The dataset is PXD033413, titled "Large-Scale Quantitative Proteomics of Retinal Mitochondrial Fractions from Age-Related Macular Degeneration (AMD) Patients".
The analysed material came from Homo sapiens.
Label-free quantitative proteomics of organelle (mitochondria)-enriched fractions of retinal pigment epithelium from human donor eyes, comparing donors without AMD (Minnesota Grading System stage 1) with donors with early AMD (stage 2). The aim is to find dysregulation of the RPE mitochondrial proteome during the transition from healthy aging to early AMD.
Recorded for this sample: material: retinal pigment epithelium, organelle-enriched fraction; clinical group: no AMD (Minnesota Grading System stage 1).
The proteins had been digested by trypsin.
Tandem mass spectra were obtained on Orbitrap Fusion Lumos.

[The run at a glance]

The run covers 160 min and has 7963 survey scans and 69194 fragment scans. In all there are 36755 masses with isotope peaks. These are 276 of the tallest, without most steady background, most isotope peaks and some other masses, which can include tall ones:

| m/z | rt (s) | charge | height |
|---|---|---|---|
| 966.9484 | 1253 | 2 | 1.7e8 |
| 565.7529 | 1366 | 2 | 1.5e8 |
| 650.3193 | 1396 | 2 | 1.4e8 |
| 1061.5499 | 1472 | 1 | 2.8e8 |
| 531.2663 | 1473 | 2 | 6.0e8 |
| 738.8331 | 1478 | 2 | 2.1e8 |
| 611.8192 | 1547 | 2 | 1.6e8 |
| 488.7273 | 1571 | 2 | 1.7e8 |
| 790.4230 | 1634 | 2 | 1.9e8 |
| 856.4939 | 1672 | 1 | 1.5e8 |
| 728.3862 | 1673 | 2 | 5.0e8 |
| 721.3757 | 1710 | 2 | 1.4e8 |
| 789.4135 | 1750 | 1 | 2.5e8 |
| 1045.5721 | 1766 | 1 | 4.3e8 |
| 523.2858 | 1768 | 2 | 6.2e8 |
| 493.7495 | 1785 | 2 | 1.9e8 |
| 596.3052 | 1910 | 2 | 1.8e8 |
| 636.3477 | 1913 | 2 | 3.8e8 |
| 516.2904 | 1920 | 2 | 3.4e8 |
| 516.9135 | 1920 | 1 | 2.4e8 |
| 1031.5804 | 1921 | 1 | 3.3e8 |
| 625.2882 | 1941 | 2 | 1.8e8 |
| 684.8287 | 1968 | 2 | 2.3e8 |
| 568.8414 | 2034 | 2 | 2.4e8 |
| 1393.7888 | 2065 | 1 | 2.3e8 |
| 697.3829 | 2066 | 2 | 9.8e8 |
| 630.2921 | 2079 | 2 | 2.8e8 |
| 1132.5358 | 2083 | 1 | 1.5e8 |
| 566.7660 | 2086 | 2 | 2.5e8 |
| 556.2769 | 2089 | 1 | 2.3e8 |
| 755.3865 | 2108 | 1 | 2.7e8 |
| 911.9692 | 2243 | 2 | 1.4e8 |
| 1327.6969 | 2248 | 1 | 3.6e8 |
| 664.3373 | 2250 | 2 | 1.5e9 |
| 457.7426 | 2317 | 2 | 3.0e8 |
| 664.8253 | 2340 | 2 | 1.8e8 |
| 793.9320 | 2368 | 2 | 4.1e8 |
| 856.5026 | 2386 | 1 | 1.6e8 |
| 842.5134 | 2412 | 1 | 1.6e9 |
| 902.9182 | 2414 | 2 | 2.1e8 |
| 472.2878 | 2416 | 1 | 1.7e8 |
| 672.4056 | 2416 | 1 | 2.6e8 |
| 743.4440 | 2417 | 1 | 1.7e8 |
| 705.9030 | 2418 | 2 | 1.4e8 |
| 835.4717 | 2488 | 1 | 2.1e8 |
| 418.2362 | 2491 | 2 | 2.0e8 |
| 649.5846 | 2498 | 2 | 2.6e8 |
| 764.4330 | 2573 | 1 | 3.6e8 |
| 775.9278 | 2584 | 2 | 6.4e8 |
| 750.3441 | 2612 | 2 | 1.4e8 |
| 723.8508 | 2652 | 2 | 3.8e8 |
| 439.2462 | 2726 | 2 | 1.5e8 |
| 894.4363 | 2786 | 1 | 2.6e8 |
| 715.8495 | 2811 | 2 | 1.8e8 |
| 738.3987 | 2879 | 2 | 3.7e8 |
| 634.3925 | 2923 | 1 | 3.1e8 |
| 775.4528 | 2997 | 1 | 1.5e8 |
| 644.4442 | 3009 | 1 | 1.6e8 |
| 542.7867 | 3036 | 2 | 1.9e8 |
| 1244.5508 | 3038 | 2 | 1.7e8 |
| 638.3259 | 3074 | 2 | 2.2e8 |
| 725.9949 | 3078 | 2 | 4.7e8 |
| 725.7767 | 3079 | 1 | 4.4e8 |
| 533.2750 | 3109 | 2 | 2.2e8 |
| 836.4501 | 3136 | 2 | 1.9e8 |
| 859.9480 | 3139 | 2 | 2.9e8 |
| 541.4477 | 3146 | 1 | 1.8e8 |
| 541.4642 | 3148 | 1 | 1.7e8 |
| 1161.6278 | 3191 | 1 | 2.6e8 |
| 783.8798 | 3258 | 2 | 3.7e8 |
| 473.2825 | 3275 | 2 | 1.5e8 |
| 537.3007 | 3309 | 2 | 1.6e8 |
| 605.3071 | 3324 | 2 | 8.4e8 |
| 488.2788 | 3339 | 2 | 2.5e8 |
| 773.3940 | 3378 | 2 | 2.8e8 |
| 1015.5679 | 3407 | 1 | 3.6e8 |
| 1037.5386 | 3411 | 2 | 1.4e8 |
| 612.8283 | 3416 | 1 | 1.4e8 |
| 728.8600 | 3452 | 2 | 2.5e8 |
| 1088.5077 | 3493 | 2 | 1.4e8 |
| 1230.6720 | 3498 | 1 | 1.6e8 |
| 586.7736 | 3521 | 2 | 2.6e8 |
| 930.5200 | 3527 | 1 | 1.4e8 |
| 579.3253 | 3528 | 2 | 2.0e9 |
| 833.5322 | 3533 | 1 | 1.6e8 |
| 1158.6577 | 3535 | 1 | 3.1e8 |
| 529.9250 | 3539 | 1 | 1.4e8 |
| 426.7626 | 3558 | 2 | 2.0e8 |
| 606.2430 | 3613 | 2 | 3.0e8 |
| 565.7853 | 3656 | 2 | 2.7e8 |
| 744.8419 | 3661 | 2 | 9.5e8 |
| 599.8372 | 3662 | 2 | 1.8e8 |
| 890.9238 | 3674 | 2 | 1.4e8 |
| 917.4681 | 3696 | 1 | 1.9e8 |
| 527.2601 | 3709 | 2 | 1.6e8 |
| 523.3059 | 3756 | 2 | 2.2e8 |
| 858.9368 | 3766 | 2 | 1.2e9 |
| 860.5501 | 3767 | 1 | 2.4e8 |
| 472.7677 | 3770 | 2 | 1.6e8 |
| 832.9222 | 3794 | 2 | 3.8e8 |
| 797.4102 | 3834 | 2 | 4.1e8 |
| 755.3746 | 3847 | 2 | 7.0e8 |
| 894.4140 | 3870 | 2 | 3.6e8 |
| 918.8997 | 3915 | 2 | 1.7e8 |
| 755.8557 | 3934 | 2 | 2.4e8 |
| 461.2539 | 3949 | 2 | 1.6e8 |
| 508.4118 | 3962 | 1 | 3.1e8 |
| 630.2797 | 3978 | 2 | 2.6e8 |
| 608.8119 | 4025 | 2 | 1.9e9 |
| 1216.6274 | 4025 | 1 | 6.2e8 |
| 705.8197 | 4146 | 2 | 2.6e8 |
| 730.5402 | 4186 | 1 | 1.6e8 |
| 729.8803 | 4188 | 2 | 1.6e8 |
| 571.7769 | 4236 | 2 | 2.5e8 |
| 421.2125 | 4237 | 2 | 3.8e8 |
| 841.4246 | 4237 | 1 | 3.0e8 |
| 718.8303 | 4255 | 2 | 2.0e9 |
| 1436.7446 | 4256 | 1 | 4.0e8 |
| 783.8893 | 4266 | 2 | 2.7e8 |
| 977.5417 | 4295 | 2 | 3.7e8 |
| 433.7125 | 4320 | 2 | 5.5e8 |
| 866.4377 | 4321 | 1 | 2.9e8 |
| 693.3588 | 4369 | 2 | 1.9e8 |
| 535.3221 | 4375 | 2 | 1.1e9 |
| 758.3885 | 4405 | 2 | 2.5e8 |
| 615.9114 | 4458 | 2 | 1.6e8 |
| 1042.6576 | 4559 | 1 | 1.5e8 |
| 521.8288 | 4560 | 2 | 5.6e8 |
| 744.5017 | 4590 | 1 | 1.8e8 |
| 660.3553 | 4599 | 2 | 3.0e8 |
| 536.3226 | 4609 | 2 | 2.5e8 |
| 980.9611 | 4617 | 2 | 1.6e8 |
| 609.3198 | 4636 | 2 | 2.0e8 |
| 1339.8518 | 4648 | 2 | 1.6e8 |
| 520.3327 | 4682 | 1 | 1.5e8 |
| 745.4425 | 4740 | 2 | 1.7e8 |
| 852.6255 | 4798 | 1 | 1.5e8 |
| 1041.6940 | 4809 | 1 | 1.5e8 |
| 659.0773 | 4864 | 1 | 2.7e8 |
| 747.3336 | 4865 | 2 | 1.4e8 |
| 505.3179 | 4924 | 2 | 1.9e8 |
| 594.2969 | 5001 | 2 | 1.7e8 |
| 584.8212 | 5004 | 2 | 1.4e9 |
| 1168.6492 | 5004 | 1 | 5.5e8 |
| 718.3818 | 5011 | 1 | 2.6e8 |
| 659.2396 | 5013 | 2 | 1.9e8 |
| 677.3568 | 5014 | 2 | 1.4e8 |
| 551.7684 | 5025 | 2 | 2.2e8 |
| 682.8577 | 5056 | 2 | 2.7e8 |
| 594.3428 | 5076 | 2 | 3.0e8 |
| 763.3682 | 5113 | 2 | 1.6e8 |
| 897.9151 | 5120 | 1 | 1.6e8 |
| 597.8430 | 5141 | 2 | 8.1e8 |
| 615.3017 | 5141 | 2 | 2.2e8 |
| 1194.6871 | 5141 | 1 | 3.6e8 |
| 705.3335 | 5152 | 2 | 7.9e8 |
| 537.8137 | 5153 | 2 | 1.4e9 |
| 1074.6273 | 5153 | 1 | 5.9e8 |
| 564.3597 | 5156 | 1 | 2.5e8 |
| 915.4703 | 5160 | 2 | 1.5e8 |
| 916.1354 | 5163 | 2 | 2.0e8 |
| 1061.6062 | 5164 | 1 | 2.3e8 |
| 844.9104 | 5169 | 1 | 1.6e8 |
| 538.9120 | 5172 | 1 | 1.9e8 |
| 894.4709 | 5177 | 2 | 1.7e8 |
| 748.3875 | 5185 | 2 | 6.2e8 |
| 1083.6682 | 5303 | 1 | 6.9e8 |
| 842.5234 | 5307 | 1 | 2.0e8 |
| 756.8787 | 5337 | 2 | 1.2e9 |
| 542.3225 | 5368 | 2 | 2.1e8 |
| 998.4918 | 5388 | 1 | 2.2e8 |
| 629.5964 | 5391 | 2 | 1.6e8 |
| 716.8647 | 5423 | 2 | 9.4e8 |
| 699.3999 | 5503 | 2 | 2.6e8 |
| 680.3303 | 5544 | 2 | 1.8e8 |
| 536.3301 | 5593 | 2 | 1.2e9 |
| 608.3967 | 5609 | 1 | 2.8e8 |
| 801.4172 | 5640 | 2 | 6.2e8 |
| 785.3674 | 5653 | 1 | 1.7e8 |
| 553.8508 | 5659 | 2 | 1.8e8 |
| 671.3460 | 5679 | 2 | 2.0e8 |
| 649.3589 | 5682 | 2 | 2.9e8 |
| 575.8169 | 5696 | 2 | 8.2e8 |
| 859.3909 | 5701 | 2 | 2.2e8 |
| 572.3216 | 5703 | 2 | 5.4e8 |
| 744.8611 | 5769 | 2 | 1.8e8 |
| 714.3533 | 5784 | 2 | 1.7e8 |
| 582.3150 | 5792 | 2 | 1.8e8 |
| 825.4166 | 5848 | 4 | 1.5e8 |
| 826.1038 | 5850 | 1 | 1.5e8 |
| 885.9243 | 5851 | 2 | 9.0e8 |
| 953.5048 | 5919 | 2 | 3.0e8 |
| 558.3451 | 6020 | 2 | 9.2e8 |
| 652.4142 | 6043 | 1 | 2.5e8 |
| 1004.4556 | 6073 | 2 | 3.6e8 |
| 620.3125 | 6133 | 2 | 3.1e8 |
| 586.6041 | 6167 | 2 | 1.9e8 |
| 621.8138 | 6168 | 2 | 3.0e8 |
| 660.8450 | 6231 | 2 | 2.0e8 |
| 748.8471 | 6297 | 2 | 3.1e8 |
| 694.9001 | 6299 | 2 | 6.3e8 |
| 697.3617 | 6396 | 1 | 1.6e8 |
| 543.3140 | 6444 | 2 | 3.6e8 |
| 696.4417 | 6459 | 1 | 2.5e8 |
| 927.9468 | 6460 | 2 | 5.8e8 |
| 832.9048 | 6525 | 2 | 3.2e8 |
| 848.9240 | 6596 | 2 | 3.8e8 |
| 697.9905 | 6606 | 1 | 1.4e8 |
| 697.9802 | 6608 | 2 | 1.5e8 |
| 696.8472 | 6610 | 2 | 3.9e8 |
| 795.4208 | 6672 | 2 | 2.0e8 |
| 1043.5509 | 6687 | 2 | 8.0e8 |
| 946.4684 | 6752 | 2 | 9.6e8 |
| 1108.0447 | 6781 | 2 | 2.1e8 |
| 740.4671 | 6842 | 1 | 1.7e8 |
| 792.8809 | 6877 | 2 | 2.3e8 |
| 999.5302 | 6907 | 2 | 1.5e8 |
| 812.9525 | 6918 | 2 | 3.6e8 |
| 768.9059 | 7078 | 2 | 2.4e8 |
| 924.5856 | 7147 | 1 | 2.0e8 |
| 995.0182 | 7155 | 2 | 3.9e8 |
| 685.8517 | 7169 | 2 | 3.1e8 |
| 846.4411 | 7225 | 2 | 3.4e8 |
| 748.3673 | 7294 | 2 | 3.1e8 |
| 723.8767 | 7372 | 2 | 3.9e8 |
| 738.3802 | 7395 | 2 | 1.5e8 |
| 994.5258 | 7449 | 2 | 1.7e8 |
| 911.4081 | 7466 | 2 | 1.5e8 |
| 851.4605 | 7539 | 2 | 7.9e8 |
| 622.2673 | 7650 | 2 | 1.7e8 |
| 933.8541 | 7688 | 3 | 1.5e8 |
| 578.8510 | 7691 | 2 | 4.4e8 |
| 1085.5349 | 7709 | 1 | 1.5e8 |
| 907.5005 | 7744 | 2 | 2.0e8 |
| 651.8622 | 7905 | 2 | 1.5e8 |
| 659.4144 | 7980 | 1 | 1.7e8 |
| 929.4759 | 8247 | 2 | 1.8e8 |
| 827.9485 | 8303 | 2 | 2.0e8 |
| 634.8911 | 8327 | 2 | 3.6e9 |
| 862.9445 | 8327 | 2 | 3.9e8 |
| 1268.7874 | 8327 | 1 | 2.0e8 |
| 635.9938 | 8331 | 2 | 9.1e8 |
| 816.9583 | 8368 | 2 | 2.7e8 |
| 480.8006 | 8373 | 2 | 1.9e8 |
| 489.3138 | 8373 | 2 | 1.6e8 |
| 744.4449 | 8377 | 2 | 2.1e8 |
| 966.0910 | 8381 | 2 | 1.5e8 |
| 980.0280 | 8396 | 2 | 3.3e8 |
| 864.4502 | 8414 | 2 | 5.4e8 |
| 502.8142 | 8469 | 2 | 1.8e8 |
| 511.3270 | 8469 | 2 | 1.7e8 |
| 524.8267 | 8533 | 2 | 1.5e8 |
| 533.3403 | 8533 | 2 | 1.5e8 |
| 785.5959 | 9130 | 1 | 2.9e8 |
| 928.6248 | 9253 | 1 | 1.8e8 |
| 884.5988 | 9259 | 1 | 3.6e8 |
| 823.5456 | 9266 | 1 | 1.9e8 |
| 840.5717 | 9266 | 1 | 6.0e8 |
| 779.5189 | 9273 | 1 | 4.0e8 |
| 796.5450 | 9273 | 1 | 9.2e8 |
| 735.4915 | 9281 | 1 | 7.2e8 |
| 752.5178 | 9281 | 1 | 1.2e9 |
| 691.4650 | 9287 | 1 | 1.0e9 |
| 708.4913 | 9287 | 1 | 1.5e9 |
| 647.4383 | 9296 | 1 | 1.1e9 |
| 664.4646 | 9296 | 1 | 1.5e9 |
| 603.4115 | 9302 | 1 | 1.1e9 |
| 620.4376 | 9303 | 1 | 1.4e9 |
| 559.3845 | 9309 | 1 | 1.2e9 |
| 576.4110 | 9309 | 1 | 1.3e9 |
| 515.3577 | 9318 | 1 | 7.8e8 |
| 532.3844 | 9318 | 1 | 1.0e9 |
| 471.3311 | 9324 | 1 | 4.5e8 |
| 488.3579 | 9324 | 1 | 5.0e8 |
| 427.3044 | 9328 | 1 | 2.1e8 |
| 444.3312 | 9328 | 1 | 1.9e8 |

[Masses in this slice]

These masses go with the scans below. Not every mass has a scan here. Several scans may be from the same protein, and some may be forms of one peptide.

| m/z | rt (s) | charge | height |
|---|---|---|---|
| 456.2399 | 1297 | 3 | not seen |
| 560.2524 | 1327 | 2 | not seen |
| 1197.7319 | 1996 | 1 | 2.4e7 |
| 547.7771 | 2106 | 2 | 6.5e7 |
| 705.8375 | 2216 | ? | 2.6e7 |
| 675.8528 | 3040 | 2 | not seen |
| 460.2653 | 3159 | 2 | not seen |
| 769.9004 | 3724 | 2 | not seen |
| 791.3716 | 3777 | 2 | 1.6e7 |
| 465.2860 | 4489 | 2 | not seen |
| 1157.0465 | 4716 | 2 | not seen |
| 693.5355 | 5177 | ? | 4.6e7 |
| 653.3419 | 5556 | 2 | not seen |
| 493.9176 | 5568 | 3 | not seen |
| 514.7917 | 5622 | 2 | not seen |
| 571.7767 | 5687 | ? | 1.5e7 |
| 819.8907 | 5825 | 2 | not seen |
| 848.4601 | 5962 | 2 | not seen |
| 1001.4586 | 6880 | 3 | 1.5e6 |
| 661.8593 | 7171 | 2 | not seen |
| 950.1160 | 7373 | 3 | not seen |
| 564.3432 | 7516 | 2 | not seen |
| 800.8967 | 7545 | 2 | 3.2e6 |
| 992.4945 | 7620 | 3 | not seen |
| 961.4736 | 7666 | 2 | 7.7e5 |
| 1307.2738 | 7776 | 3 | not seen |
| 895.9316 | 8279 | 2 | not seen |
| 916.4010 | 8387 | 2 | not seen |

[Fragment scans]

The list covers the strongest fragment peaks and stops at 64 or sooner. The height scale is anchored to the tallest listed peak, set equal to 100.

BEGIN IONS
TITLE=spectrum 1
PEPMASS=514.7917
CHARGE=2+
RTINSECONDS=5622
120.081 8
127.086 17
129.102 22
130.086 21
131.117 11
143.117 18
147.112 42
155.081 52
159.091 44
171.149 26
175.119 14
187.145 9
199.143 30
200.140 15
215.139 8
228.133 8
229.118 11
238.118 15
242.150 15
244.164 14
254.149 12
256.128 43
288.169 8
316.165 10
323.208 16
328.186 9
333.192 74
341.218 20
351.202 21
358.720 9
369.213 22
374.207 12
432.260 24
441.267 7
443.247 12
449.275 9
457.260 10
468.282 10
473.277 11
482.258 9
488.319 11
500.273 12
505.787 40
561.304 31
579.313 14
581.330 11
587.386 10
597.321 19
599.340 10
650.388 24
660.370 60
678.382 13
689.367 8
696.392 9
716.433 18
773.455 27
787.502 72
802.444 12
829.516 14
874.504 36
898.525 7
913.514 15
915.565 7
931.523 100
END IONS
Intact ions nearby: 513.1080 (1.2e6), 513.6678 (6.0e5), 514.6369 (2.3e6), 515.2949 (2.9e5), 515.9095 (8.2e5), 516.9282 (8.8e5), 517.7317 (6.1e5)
Assignment: PGTIVEVWK - 99%
Protein: Beta-hexosaminidase subunit beta (HEXB, P07686)
Identified fragments:
m/z 127.086: a2
m/z 129.102: y1-H2O
m/z 130.086: y1-NH3
m/z 147.112: y1
m/z 155.081: b2
m/z 159.091: imm W
m/z 187.145: int(TI-CO)
m/z 215.139: int(TI)
m/z 228.133: a3
m/z 229.118: int(VE)
m/z 238.118: b3-H2O
m/z 256.128: b3
m/z 316.165: y2-NH3
m/z 328.186: int(VEV)
m/z 333.192: y2
m/z 341.218: a4
m/z 351.202: b4-H2O
m/z 369.213: b4
m/z 432.260: y3
m/z 441.267: int(IVEV)
m/z 443.247: int(TIVE)
m/z 457.260: y8-H2O++
m/z 468.282: b5
m/z 505.787: p-H2O++
m/z 561.304: y4
m/z 579.313: b6-H2O
m/z 597.321: b6
m/z 660.370: y5
m/z 678.382: b7-H2O
m/z 696.392: b7
m/z 773.455: y6
m/z 874.504: y7
m/z 913.514: y8-H2O
m/z 931.523: y8

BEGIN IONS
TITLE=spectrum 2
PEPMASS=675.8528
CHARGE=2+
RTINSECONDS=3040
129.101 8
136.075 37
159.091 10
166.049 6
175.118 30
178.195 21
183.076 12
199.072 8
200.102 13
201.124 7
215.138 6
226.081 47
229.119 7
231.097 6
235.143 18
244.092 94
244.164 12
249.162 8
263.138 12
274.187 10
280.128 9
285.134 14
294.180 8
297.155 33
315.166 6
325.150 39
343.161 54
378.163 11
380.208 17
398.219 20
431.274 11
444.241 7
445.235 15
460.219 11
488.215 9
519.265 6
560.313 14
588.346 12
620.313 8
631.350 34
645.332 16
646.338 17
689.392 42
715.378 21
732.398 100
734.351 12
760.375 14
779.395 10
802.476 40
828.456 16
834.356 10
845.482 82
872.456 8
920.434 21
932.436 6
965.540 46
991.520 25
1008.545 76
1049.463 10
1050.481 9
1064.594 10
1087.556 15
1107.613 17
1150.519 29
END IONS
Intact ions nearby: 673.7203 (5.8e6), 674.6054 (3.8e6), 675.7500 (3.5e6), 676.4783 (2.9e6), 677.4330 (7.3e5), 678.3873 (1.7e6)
Assignment: ENVYLTAER[Deamidated]VR - 90%
Protein: Retinol dehydrogenase 10 (RDH10, Q8IZV5)
Identified fragments:
m/z 136.075: imm Y
m/z 175.118: y1
m/z 215.138: int(LT)
m/z 226.081: b2-H2O
m/z 235.143: int(VY-CO)
m/z 244.092: b2
m/z 263.138: int(VY)
m/z 274.187: y2
m/z 315.166: a3
m/z 325.150: b3-H2O
m/z 343.161: b3
m/z 431.274: y3
m/z 488.215: b4-H2O
m/z 560.313: y4
m/z 631.350: y5
m/z 715.378: y6-NH3
m/z 732.398: y6
m/z 828.456: y7-NH3
m/z 845.482: y7
m/z 920.434: b8
m/z 991.520: y8-NH3
m/z 1008.545: y8
m/z 1107.613: y9

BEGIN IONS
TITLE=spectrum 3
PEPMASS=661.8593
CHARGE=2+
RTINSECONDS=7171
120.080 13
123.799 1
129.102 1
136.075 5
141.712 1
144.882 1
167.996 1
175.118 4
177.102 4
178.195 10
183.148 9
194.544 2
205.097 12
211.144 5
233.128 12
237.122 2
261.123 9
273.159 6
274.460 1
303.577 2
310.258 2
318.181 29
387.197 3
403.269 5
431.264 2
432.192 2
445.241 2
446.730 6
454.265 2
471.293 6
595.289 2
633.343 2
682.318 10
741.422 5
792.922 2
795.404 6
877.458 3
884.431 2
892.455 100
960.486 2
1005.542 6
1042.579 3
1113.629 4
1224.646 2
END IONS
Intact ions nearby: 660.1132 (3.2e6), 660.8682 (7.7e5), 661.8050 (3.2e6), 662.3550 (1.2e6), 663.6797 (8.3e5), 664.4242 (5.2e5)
Assignment: FGLLPLSMTSTR - 99%
Protein: Conserved oligomeric Golgi complex subunit 1 (COG1, Q8WTW3)
Identified fragments:
m/z 120.080: imm F
m/z 175.118: y1
m/z 177.102: a2
m/z 183.148: int(LP-CO)
m/z 205.097: b2
m/z 211.144: int(LP)
m/z 318.181: b3
m/z 403.269: a4
m/z 431.264: b4
m/z 446.730: y8++
m/z 595.289: y5
m/z 682.318: y6
m/z 795.404: y7
m/z 892.455: y8
m/z 1005.542: y9

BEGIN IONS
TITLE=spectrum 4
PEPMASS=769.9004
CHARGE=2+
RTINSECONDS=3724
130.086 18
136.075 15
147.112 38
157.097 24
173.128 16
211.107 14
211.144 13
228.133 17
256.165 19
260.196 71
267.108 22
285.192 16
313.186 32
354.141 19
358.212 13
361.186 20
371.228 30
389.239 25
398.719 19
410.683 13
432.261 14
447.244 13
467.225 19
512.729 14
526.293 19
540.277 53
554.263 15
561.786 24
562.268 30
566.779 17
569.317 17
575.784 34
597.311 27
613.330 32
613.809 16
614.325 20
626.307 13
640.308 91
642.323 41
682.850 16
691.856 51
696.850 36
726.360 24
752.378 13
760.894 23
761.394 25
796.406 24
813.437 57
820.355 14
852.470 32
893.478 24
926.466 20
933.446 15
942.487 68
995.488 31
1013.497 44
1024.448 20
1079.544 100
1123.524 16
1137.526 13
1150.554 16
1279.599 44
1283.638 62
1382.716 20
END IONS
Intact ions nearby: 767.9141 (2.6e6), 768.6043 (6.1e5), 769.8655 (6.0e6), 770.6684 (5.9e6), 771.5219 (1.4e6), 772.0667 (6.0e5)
Assignment: GVVGFHESLSHELK - 99%
Protein: Retinol dehydrogenase 10 (RDH10, Q8IZV5)
Identified fragments:
m/z 130.086: y1-NH3
m/z 147.112: y1
m/z 157.097: b2
m/z 256.165: b3
m/z 260.196: y2
m/z 267.108: int(HE)
m/z 285.192: a4
m/z 313.186: b4
m/z 354.141: int(HES)
m/z 371.228: y3-H2O
m/z 389.239: y3
m/z 398.719: y7-NH3++
m/z 467.225: int(HESL)
m/z 526.293: y4
m/z 540.277: y9++
m/z 566.779: b11-H2O++
m/z 569.317: a6
m/z 575.784: b11++
m/z 597.311: b6
m/z 613.330: y5
m/z 613.809: y10++
m/z 640.308: b12++
m/z 642.323: y11++
m/z 682.850: y12-H2O++
m/z 691.856: y12++
m/z 696.850: b13++
m/z 726.360: b7
m/z 760.894: p-H2O++
m/z 761.394: p-NH3++
m/z 796.406: y7-NH3
m/z 813.437: y7
m/z 926.466: b9
m/z 942.487: y8
m/z 995.488: b10-H2O
m/z 1013.497: b10
m/z 1079.544: y9
m/z 1150.554: b11
m/z 1279.599: b12
m/z 1283.638: y11
m/z 1382.716: y12

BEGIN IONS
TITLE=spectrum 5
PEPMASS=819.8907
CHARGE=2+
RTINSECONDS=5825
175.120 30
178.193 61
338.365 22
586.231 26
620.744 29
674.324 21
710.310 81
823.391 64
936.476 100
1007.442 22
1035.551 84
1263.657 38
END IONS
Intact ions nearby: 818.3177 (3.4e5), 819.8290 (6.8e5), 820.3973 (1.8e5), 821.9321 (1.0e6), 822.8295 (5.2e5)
Assignment: ASGC[Carbamidomethyl]DIVILGSDFER - 90%
Protein: DmX-like protein 1 (DMXL1, Q9Y485)
Identified fragments:
m/z 175.120: y1
m/z 586.231: b6-H2O
m/z 710.310: y6
m/z 823.391: y7
m/z 936.476: y8
m/z 1035.551: y9
m/z 1263.657: y11

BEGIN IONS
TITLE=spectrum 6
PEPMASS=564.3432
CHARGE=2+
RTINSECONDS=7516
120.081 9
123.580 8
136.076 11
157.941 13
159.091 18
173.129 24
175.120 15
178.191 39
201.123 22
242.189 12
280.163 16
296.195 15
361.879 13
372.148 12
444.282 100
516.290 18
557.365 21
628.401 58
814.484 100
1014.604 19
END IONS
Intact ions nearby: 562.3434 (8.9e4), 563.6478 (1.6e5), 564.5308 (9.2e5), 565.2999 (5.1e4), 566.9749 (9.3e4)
Assignment: LSIWAIPSLK - 99%
Protein: NBAS subunit of NRZ tethering complex (NBAS, A2RRP1)
Identified fragments:
m/z 159.091: imm W
m/z 173.129: a2
m/z 201.123: b2
m/z 296.195: b3-H2O
m/z 444.282: y4
m/z 557.365: y5
m/z 628.401: y6
m/z 814.484: y7
m/z 1014.604: y9

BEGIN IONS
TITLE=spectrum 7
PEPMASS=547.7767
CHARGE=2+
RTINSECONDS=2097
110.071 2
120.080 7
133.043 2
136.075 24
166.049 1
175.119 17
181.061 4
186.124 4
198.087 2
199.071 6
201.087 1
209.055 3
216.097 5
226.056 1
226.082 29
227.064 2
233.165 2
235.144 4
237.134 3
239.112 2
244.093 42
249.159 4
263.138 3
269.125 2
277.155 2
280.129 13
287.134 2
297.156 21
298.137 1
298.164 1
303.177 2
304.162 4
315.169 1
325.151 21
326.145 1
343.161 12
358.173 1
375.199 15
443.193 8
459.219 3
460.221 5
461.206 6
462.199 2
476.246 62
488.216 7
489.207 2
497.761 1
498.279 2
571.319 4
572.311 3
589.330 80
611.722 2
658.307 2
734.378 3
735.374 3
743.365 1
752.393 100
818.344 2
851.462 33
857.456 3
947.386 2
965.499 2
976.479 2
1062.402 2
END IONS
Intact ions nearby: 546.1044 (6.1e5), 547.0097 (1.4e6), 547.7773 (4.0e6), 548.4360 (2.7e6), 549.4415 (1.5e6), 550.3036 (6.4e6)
Against scan 2, this peptide measures about 256.15 Da lighter. Recurring here: that scan's b2, b3 and y1. Moved by the same mass: that scan's y4 to 304.162 (y2 here), y5 to 375.199 (y3 here), y6 to 476.246 (y4 here), y7 to 589.330 (y5 here), y8 to 752.393 (y6 here).
Assignment: ENVYLTAER - 99%
Protein: Retinol dehydrogenase 10 (RDH10, Q8IZV5)
Identified fragments:
m/z 136.075: imm Y
m/z 175.119: y1
m/z 201.087: int(AE)
m/z 216.097: a2
m/z 226.082: b2-H2O
m/z 227.064: b2-NH3
m/z 235.144: int(VY-CO)
m/z 244.093: b2
m/z 249.159: int(YL-CO)
m/z 263.138: int(VY)
m/z 277.155: int(YL)
m/z 287.134: y2-NH3
m/z 304.162: y2
m/z 315.169: a3
m/z 325.151: b3-H2O
m/z 343.161: b3
m/z 358.173: y3-NH3
m/z 375.199: y3
m/z 459.219: y4-NH3
m/z 476.246: y4
m/z 488.216: b4-H2O
m/z 571.319: y5-H2O
m/z 589.330: y5
m/z 734.378: y6-H2O
m/z 735.374: y6-NH3
m/z 752.393: y6
m/z 851.462: y7
m/z 965.499: y8

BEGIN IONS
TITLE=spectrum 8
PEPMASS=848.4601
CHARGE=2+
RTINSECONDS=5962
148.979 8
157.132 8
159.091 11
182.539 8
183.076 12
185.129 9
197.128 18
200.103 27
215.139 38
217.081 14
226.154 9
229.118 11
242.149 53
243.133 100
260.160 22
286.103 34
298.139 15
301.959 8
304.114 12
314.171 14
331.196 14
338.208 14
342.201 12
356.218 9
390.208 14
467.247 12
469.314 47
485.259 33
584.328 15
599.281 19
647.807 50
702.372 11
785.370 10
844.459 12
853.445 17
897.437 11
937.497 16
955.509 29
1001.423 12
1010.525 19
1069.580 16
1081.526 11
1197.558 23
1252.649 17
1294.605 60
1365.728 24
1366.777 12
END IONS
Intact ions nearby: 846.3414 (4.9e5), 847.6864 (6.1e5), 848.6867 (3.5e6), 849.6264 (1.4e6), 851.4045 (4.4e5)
Assignment: EIIEVQKDPEALAQL - 99%
Protein: DCC-interacting protein 13-beta (APPL2, Q8NEU8)
Identified fragments:
m/z 215.139: a2
m/z 242.149: y2-H2O
m/z 243.133: b2
m/z 260.160: y2
m/z 298.139: int(PEA)
m/z 314.171: y3-NH3
m/z 331.196: y3
m/z 338.208: b3-H2O
m/z 342.201: int(IEV)
m/z 356.218: b3
m/z 467.247: b4-H2O
m/z 485.259: b4
m/z 584.328: b5
m/z 937.497: b8-H2O
m/z 955.509: b8
m/z 1252.649: b11
m/z 1365.728: b12

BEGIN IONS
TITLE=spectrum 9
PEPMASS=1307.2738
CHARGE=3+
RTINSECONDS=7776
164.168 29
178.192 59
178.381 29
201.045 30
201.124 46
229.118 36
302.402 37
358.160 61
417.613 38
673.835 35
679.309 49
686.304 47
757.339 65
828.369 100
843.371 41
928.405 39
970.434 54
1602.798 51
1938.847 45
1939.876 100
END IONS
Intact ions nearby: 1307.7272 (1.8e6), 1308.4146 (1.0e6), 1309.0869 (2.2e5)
Assignment: DLEAADAAALQAGNGEEEILPHC[Carbamidomethyl]NLQVFTYTC[Carbamidomethyl]DVGK - 60%
Protein: Retinol dehydrogenase 10 (RDH10, Q8IZV5), if the peptide is right
Identified fragments:
m/z 201.124: a2
m/z 229.118: b2
m/z 358.160: b3
m/z 679.309: y6
m/z 686.304: b7
m/z 757.339: b8
m/z 828.369: b9
m/z 1938.847: y16

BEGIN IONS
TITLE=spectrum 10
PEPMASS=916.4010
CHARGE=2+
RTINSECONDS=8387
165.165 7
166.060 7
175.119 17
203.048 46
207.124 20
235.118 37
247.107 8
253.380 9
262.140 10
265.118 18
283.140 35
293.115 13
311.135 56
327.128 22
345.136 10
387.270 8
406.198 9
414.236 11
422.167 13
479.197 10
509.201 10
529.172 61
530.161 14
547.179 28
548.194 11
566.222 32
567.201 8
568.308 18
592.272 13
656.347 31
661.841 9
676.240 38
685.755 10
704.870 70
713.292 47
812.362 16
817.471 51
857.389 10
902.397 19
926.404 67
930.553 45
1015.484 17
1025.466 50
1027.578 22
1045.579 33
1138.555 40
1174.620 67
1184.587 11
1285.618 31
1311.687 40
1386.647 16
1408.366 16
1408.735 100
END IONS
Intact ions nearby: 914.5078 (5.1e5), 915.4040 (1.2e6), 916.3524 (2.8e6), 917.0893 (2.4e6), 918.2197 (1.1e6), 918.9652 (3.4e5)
Assignment: [Acetyl]-C[Carbamidomethyl]DQTFLVNVFGSC[Carbamidomethyl]DK - 99%
Protein: Guanine nucleotide-binding protein subunit beta-5 (GNB5, O14775)
Identified fragments:
m/z 203.048: b1
m/z 262.140: y2
m/z 422.167: y3
m/z 509.201: y4
m/z 529.172: b4-H2O
m/z 530.161: b4-NH3
m/z 547.179: b4
m/z 566.222: y5
m/z 676.240: b5-H2O
m/z 713.292: y6
m/z 812.362: y7
m/z 926.404: y8
m/z 1025.466: y9
m/z 1138.555: y10
m/z 1285.618: y11
m/z 1386.647: y12

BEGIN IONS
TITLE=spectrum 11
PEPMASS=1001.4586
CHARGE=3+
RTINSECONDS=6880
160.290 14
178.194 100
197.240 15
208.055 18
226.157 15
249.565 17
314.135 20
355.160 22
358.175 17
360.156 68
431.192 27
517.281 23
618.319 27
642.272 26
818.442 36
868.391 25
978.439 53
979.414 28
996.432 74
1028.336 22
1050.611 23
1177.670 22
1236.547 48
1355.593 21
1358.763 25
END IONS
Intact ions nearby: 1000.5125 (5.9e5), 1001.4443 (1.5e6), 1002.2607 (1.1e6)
Assignment: TPDVDNPEQPFDALNIEEC[Carbamidomethyl]SLTQQNK - 90%
Protein: DmX-like protein 1 (DMXL1, Q9Y485)
Identified fragments:
m/z 314.135: b3
m/z 355.160: int(PEQ)
m/z 358.175: int(TQQ)
m/z 360.156: int(PFD)
m/z 431.192: int(PFDA)
m/z 517.281: y4
m/z 618.319: y5
m/z 642.272: b6
m/z 818.442: y7
m/z 979.414: b9-NH3
m/z 996.432: b9
m/z 1236.547: y10
m/z 1355.593: b12

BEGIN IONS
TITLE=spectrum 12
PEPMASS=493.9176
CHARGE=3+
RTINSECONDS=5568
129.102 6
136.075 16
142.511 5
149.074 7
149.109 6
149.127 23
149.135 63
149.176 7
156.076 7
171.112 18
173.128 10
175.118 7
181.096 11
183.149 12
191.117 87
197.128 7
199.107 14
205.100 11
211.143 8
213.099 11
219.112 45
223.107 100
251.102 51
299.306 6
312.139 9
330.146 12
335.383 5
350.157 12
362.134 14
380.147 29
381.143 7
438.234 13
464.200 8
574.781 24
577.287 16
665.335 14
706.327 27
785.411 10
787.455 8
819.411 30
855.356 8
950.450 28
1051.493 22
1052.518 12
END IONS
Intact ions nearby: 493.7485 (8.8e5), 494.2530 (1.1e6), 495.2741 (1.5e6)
Assignment: AFLPTMLEINHGH - 99%
Protein: Retinol dehydrogenase 10 (RDH10, Q8IZV5)
Identified fragments:
m/z 156.076: y1
m/z 191.117: a2
m/z 213.099: y2
m/z 219.112: b2
m/z 312.139: int(PTM-H2O)
m/z 330.146: int(PTM)
m/z 350.157: y3
m/z 464.200: y4
m/z 574.781: y10++
m/z 577.287: y5
m/z 706.327: y6
m/z 819.411: y7
m/z 950.450: y8
m/z 1051.493: y9

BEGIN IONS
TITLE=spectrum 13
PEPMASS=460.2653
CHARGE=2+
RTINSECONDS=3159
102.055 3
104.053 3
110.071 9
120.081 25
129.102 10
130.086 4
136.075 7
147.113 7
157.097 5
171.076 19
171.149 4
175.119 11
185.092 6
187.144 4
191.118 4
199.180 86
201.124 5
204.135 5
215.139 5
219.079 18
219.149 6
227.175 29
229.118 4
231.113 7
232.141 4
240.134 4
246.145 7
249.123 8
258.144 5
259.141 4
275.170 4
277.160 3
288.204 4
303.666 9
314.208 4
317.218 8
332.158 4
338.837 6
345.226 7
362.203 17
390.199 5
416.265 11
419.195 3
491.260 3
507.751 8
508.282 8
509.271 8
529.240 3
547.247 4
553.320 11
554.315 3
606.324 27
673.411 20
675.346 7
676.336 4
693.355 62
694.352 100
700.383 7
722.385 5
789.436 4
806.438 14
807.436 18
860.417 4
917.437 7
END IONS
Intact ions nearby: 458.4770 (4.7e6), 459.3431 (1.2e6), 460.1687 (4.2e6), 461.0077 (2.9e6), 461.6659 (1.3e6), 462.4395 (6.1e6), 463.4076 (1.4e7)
Assignment: ILSPFSQK - 99%
Protein: DmX-like protein 1 (DMXL1, Q9Y485)
Identified fragments:
m/z 120.081: imm F
m/z 129.102: y1-H2O
m/z 130.086: y1-NH3
m/z 147.113: y1
m/z 157.097: int(SP-CO)
m/z 185.092: int(SP)
m/z 199.180: a2
m/z 201.124: int(LS)
m/z 227.175: b2
m/z 258.144: y2-NH3
m/z 275.170: y2
m/z 303.666: y5++
m/z 314.208: b3
m/z 332.158: int(SPF)
m/z 362.203: y3
m/z 419.195: int(SPFS)
m/z 491.260: y4-H2O
m/z 509.271: y4
m/z 606.324: y5
m/z 675.346: y6-H2O
m/z 693.355: y6
m/z 806.438: y7

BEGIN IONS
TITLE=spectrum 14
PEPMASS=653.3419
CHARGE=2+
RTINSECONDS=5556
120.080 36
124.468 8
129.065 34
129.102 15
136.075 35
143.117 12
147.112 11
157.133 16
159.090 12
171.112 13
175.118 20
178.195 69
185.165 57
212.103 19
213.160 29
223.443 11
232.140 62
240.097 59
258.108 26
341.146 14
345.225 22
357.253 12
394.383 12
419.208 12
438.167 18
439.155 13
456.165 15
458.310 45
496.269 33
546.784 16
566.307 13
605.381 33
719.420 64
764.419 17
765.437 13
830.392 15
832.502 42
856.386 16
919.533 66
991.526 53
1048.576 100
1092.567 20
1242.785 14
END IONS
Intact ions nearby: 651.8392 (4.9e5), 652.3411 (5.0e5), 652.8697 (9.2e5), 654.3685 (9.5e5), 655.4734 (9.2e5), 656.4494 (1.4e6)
Assignment: EQESLNFLIGR - 99%
Protein: Spatacsin (SPG11, Q96JI7)
Identified fragments:
m/z 120.080: imm F
m/z 143.117: int(IG-CO)
m/z 171.112: int(IG)
m/z 175.118: y1
m/z 232.140: y2
m/z 240.097: b2-H2O
m/z 258.108: b2
m/z 345.225: y3
m/z 458.310: y4
m/z 605.381: y5
m/z 719.420: y6
m/z 832.502: y7
m/z 919.533: y8
m/z 1048.576: y9

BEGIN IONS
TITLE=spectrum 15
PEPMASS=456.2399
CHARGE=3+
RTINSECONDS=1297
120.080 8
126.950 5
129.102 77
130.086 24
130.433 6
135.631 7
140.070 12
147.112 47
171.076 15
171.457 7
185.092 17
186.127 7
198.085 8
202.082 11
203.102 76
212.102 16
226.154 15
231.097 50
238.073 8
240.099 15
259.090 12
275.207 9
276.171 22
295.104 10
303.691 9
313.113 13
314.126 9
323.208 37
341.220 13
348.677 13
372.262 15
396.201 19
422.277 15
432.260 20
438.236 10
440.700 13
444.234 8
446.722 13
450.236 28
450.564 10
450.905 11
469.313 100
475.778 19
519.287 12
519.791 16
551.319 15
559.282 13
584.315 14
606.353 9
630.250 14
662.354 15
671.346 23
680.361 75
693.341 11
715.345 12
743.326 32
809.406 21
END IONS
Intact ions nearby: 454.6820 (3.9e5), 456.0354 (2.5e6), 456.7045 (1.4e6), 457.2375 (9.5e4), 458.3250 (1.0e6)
Assignment: QSNSSSGLHPPKK - 99%
Protein: DmX-like protein 1 (DMXL1, Q9Y485)
Identified fragments:
m/z 129.102: y1-H2O
m/z 130.086: y1-NH3
m/z 147.112: y1
m/z 198.085: b2-H2O
m/z 275.207: y2
m/z 303.691: y5++
m/z 313.113: b3-NH3
m/z 323.208: int(PPK)
m/z 372.262: y3
m/z 432.260: y8++
m/z 440.700: b9-H2O++
m/z 450.236: p-H2O+++
m/z 450.564: p-NH3+++
m/z 469.313: y4
m/z 475.778: y9++
m/z 519.287: y10++
m/z 630.250: b7-H2O
m/z 743.326: b8-H2O
Apparently also in the isolation window: TEEEFKK [z=2] - b2 231.097, y3 422.277, y4 551.319, y5 680.361, y6 809.406

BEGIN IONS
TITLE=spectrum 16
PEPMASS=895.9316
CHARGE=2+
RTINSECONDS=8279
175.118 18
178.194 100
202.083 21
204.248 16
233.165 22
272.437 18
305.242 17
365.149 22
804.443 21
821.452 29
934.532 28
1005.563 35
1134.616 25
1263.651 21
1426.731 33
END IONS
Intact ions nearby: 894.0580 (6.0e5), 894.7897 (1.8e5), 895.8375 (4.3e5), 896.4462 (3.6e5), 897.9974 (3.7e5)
Assignment: NSYYEEALELAAYVR - 99%
Protein: Conserved oligomeric Golgi complex subunit 8 (COG8, Q96MW5)
Identified fragments:
m/z 175.118: y1
m/z 202.083: b2
m/z 365.149: b3
m/z 821.452: y7
m/z 934.532: y8
m/z 1005.563: y9
m/z 1134.616: y10
m/z 1263.651: y11
m/z 1426.731: y12

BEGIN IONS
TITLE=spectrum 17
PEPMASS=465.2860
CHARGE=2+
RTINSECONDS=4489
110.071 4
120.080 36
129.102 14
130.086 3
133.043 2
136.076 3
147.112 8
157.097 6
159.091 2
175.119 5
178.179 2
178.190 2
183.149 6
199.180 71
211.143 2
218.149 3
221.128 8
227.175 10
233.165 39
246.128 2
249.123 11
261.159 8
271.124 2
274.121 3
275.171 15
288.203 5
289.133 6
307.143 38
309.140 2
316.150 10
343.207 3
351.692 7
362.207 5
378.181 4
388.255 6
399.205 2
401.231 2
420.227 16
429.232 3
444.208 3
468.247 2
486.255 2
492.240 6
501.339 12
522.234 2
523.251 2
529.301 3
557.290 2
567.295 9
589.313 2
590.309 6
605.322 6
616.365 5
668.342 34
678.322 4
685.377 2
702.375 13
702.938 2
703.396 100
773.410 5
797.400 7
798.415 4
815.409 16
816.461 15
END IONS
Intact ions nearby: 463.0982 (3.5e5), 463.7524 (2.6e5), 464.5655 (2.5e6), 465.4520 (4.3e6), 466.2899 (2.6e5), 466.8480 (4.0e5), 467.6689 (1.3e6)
Assignment: LISDLLGAK - 99%
Protein: Rod cGMP-specific 3',5'-cyclic phosphodiesterase subunit alpha (PDE6A, P16499)
Identified fragments:
m/z 129.102: y1-H2O
m/z 130.086: y1-NH3
m/z 147.112: y1
m/z 199.180: a2
m/z 218.149: y2
m/z 227.175: b2
m/z 275.171: y3
m/z 316.150: int(ISD)
m/z 388.255: y4
m/z 429.232: b4
m/z 501.339: y5
m/z 616.365: y6
m/z 703.396: y7
Apparently also in the isolation window: IFTFIC[Carbamidomethyl]K [z=2] - b2 261.159, y2 307.143, b3 362.207, y3 420.227, y4 567.295, y5 668.342, y6 815.409

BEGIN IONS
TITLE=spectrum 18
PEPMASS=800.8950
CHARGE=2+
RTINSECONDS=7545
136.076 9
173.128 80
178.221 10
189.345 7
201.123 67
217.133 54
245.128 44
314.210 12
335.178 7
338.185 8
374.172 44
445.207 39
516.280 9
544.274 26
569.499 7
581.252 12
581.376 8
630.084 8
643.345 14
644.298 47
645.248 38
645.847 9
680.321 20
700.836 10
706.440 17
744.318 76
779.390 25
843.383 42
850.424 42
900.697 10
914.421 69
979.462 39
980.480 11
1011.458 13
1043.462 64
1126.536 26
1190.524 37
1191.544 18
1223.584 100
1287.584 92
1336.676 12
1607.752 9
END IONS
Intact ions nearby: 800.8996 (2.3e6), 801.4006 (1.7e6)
Assignment: SILPFEAVVC[Carbamidomethyl]M[Oxidation]YR - 99%
Protein: Retinol dehydrogenase 10 (RDH10, Q8IZV5)
Identified fragments:
m/z 136.076: imm Y
m/z 173.128: a2
m/z 201.123: b2
m/z 217.133: int(PF-CO)
m/z 245.128: int(PF)
m/z 314.210: b3
m/z 338.185: y2
m/z 374.172: int(PFE)
m/z 445.207: int(PFEA)
m/z 544.274: int(PFEAV)
m/z 581.252: y4-CH4SO
m/z 643.345: int(PFEAVV)
m/z 644.298: y10++
m/z 645.248: y4
m/z 680.321: y5-CH4SO
m/z 700.836: y11++
m/z 744.318: y5
m/z 779.390: y6-CH4SO
m/z 843.383: y6
m/z 850.424: y7-CH4SO
m/z 914.421: y7
m/z 979.462: y8-CH4SO
m/z 1043.462: y8
m/z 1126.536: y9-CH4SO
m/z 1190.524: y9
m/z 1223.584: y10-CH4SO
m/z 1287.584: y10
m/z 1336.676: y11-CH4SO

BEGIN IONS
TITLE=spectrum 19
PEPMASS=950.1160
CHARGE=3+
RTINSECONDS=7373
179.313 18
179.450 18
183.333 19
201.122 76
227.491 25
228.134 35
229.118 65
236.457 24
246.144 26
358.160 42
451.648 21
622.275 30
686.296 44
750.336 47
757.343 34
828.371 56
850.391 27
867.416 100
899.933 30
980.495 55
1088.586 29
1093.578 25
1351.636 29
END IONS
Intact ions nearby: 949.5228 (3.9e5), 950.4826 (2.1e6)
Assignment: DLEAADAAALQAGNGEEEILPHC[Carbamidomethyl]NLQV - 90%
Protein: Retinol dehydrogenase 10 (RDH10, Q8IZV5)
Identified fragments:
m/z 201.122: a2
m/z 228.134: y2-H2O
m/z 229.118: b2
m/z 246.144: y2
m/z 358.160: b3
m/z 622.275: int(PHC[Carbamidomethyl]NL)
m/z 686.296: b7
m/z 750.336: int(PHC[Carbamidomethyl]NLQ)
m/z 828.371: b9
m/z 850.391: y7-NH3
m/z 867.416: y7
m/z 980.495: y8
m/z 1093.578: y9

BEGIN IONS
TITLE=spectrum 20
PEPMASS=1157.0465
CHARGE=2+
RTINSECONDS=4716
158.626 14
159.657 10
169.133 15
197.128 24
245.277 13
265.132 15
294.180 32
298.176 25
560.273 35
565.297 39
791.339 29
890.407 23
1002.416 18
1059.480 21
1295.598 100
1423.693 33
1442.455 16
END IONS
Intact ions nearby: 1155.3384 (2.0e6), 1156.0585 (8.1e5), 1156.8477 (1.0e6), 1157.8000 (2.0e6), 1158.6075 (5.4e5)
Assignment: PVTFDC[Carbamidomethyl]AVKPSVTC[Carbamidomethyl]VDQDFK - 90%
Protein: TM2 domain-containing protein 3 (TM2D3, Q9BRN9)
Identified fragments:
m/z 169.133: a2
m/z 197.128: b2
m/z 294.180: y2
m/z 298.176: b3
m/z 560.273: b5
m/z 791.339: b7
m/z 890.407: b8
m/z 1295.598: y11
m/z 1423.693: y12

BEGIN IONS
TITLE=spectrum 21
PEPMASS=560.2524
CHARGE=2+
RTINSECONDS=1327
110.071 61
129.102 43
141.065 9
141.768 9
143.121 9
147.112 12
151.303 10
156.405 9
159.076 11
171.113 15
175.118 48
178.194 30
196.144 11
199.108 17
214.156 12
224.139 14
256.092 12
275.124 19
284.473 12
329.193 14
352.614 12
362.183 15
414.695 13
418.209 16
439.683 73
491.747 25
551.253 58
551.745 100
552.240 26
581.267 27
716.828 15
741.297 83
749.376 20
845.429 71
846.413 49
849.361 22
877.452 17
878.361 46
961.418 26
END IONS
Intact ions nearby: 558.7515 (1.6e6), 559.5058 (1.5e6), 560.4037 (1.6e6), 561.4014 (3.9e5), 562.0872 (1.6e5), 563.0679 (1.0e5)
Assignment: QLHC[Carbamidomethyl]YNER - 99%
Protein: NBAS subunit of NRZ tethering complex (NBAS, A2RRP1)
Identified fragments:
m/z 110.071: imm H
m/z 175.118: y1
m/z 214.156: a2
m/z 224.139: b2-H2O
m/z 362.183: b3-NH3
m/z 418.209: y3
m/z 439.683: y6++
m/z 551.253: p-H2O++
m/z 551.745: p-NH3++
m/z 581.267: y4
m/z 741.297: y5
m/z 878.361: y6

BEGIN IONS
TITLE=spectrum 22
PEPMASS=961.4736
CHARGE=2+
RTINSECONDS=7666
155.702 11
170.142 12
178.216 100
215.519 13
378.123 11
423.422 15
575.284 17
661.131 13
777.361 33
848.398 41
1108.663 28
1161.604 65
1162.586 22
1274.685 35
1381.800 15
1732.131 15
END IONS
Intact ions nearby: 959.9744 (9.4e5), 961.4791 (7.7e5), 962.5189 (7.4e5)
Assignment: EDQFQLSLLAAMGNTQR - 90%
Protein: Coatomer subunit beta (COPB1, P53618)
Identified fragments:
m/z 575.284: y5
m/z 777.361: y7
m/z 848.398: y8
m/z 1161.604: y11
m/z 1274.685: y12

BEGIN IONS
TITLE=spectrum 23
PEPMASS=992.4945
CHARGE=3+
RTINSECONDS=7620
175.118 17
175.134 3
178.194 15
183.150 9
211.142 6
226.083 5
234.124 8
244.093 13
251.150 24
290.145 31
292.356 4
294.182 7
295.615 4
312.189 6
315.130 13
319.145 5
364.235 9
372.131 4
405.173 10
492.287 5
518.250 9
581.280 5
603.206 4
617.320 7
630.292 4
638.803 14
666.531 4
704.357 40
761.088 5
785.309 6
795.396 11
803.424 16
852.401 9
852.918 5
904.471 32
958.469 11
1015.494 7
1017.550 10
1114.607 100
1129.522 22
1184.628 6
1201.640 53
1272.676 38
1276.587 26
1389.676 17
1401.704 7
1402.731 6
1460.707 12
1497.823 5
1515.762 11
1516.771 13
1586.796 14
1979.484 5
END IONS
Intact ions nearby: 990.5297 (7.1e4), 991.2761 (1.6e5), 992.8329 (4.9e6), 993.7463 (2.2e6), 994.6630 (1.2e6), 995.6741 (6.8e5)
Assignment: LHLQSTDYGNFLANEASPLTVSVIDDR - 99%
Protein: V-type proton ATPase subunit d 1 (ATP6V0D1, P61421)
Identified fragments:
m/z 175.118: y1
m/z 183.150: int(PL-CO)
m/z 211.142: int(PL)
m/z 226.083: int(NE-H2O)
m/z 244.093: int(NE)
m/z 251.150: b2
m/z 290.145: y2
m/z 294.182: int(PLT-H2O)
m/z 312.189: int(PLT)
m/z 315.130: int(ANE)
m/z 364.235: b3
m/z 405.173: y3
m/z 492.287: b4
m/z 518.250: y4
m/z 617.320: y5
m/z 630.292: b11-NH3++
m/z 638.803: b11++
m/z 704.357: y6
m/z 795.396: b7
m/z 803.424: y7
m/z 852.401: b15++
m/z 904.471: y8
m/z 958.469: b8
m/z 1017.550: y9
m/z 1114.607: y10
m/z 1129.522: b10
m/z 1201.640: y11
m/z 1272.676: y12
m/z 1276.587: b11
m/z 1389.676: b12
m/z 1401.704: y13
m/z 1460.707: b13
m/z 1515.762: y14
m/z 1516.771: y14 13C
m/z 1586.796: y15

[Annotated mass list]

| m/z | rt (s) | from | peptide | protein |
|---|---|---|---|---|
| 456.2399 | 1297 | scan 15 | QSNSSSGLHPPKK | DMXL1 |
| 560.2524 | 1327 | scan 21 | QLHC[Carbamidomethyl]YNER | NBAS |
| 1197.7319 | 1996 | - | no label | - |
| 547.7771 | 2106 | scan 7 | ENVYLTAER | RDH10 |
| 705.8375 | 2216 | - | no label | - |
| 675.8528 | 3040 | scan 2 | ENVYLTAER[Deamidated]VR | RDH10 |
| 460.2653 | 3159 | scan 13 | ILSPFSQK | DMXL1 |
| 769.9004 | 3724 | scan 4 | GVVGFHESLSHELK | RDH10 |
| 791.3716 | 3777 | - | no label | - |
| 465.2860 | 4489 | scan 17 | LISDLLGAK | PDE6A |
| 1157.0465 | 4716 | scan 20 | PVTFDC[Carbamidomethyl]AVKPSVTC[Carbamidomethyl]VDQDFK | TM2D3 |
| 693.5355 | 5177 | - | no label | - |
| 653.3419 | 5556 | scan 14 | EQESLNFLIGR | SPG11 |
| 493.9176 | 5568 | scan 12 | AFLPTMLEINHGH | RDH10 |
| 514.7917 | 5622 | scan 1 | PGTIVEVWK | HEXB |
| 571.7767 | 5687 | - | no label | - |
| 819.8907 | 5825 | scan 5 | ASGC[Carbamidomethyl]DIVILGSDFER | DMXL1 |
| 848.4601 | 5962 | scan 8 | EIIEVQKDPEALAQL | APPL2 |
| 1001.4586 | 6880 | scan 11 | TPDVDNPEQPFDALNIEEC[Carbamidomethyl]SLTQQNK | DMXL1 |
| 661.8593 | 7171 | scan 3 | FGLLPLSMTSTR | COG1 |
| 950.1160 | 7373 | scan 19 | DLEAADAAALQAGNGEEEILPHC[Carbamidomethyl]NLQV | RDH10 |
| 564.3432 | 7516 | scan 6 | LSIWAIPSLK | NBAS |
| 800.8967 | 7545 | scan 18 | SILPFEAVVC[Carbamidomethyl]M[Oxidation]YR | RDH10 |
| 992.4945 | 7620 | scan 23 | LHLQSTDYGNFLANEASPLTVSVIDDR | ATP6V0D1 |
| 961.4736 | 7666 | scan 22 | EDQFQLSLLAAMGNTQR | COPB1 |
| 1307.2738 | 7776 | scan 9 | DLEAADAAALQAGNGEEEILPHC[Carbamidomethyl]NLQVFTYTC[Carbamidomethyl]DVGK (uncertain) | RDH10, if the peptide is right |
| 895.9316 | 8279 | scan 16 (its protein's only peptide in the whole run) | NSYYEEALELAAYVR | COG8 (rests on one peptide) |
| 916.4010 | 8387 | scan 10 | [Acetyl]-C[Carbamidomethyl]DQTFLVNVFGSC[Carbamidomethyl]DK | GNB5 |

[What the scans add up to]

- Scans 2, 4, 7, 12, 18 and 19: 6 peptides of Retinol dehydrogenase 10 (RDH10, Q8IZV5). These scans cover residues 86-112, 123-133, 179-191, 216-229 and 301-313 of its 341 residues. Scan 9 may belong here too.
- Scans 5, 11, 13 and 15: 4 peptides of DmX-like protein 1 (DMXL1, Q9Y485). These scans cover residues 32-46, 663-688, 922-929 and 1268-1280 of its 3027 residues.
- Scans 6 and 21: 2 peptides of NBAS subunit of NRZ tethering complex (NBAS, A2RRP1). These scans cover residues 342-351 and 1631-1638 of its 2371 residues.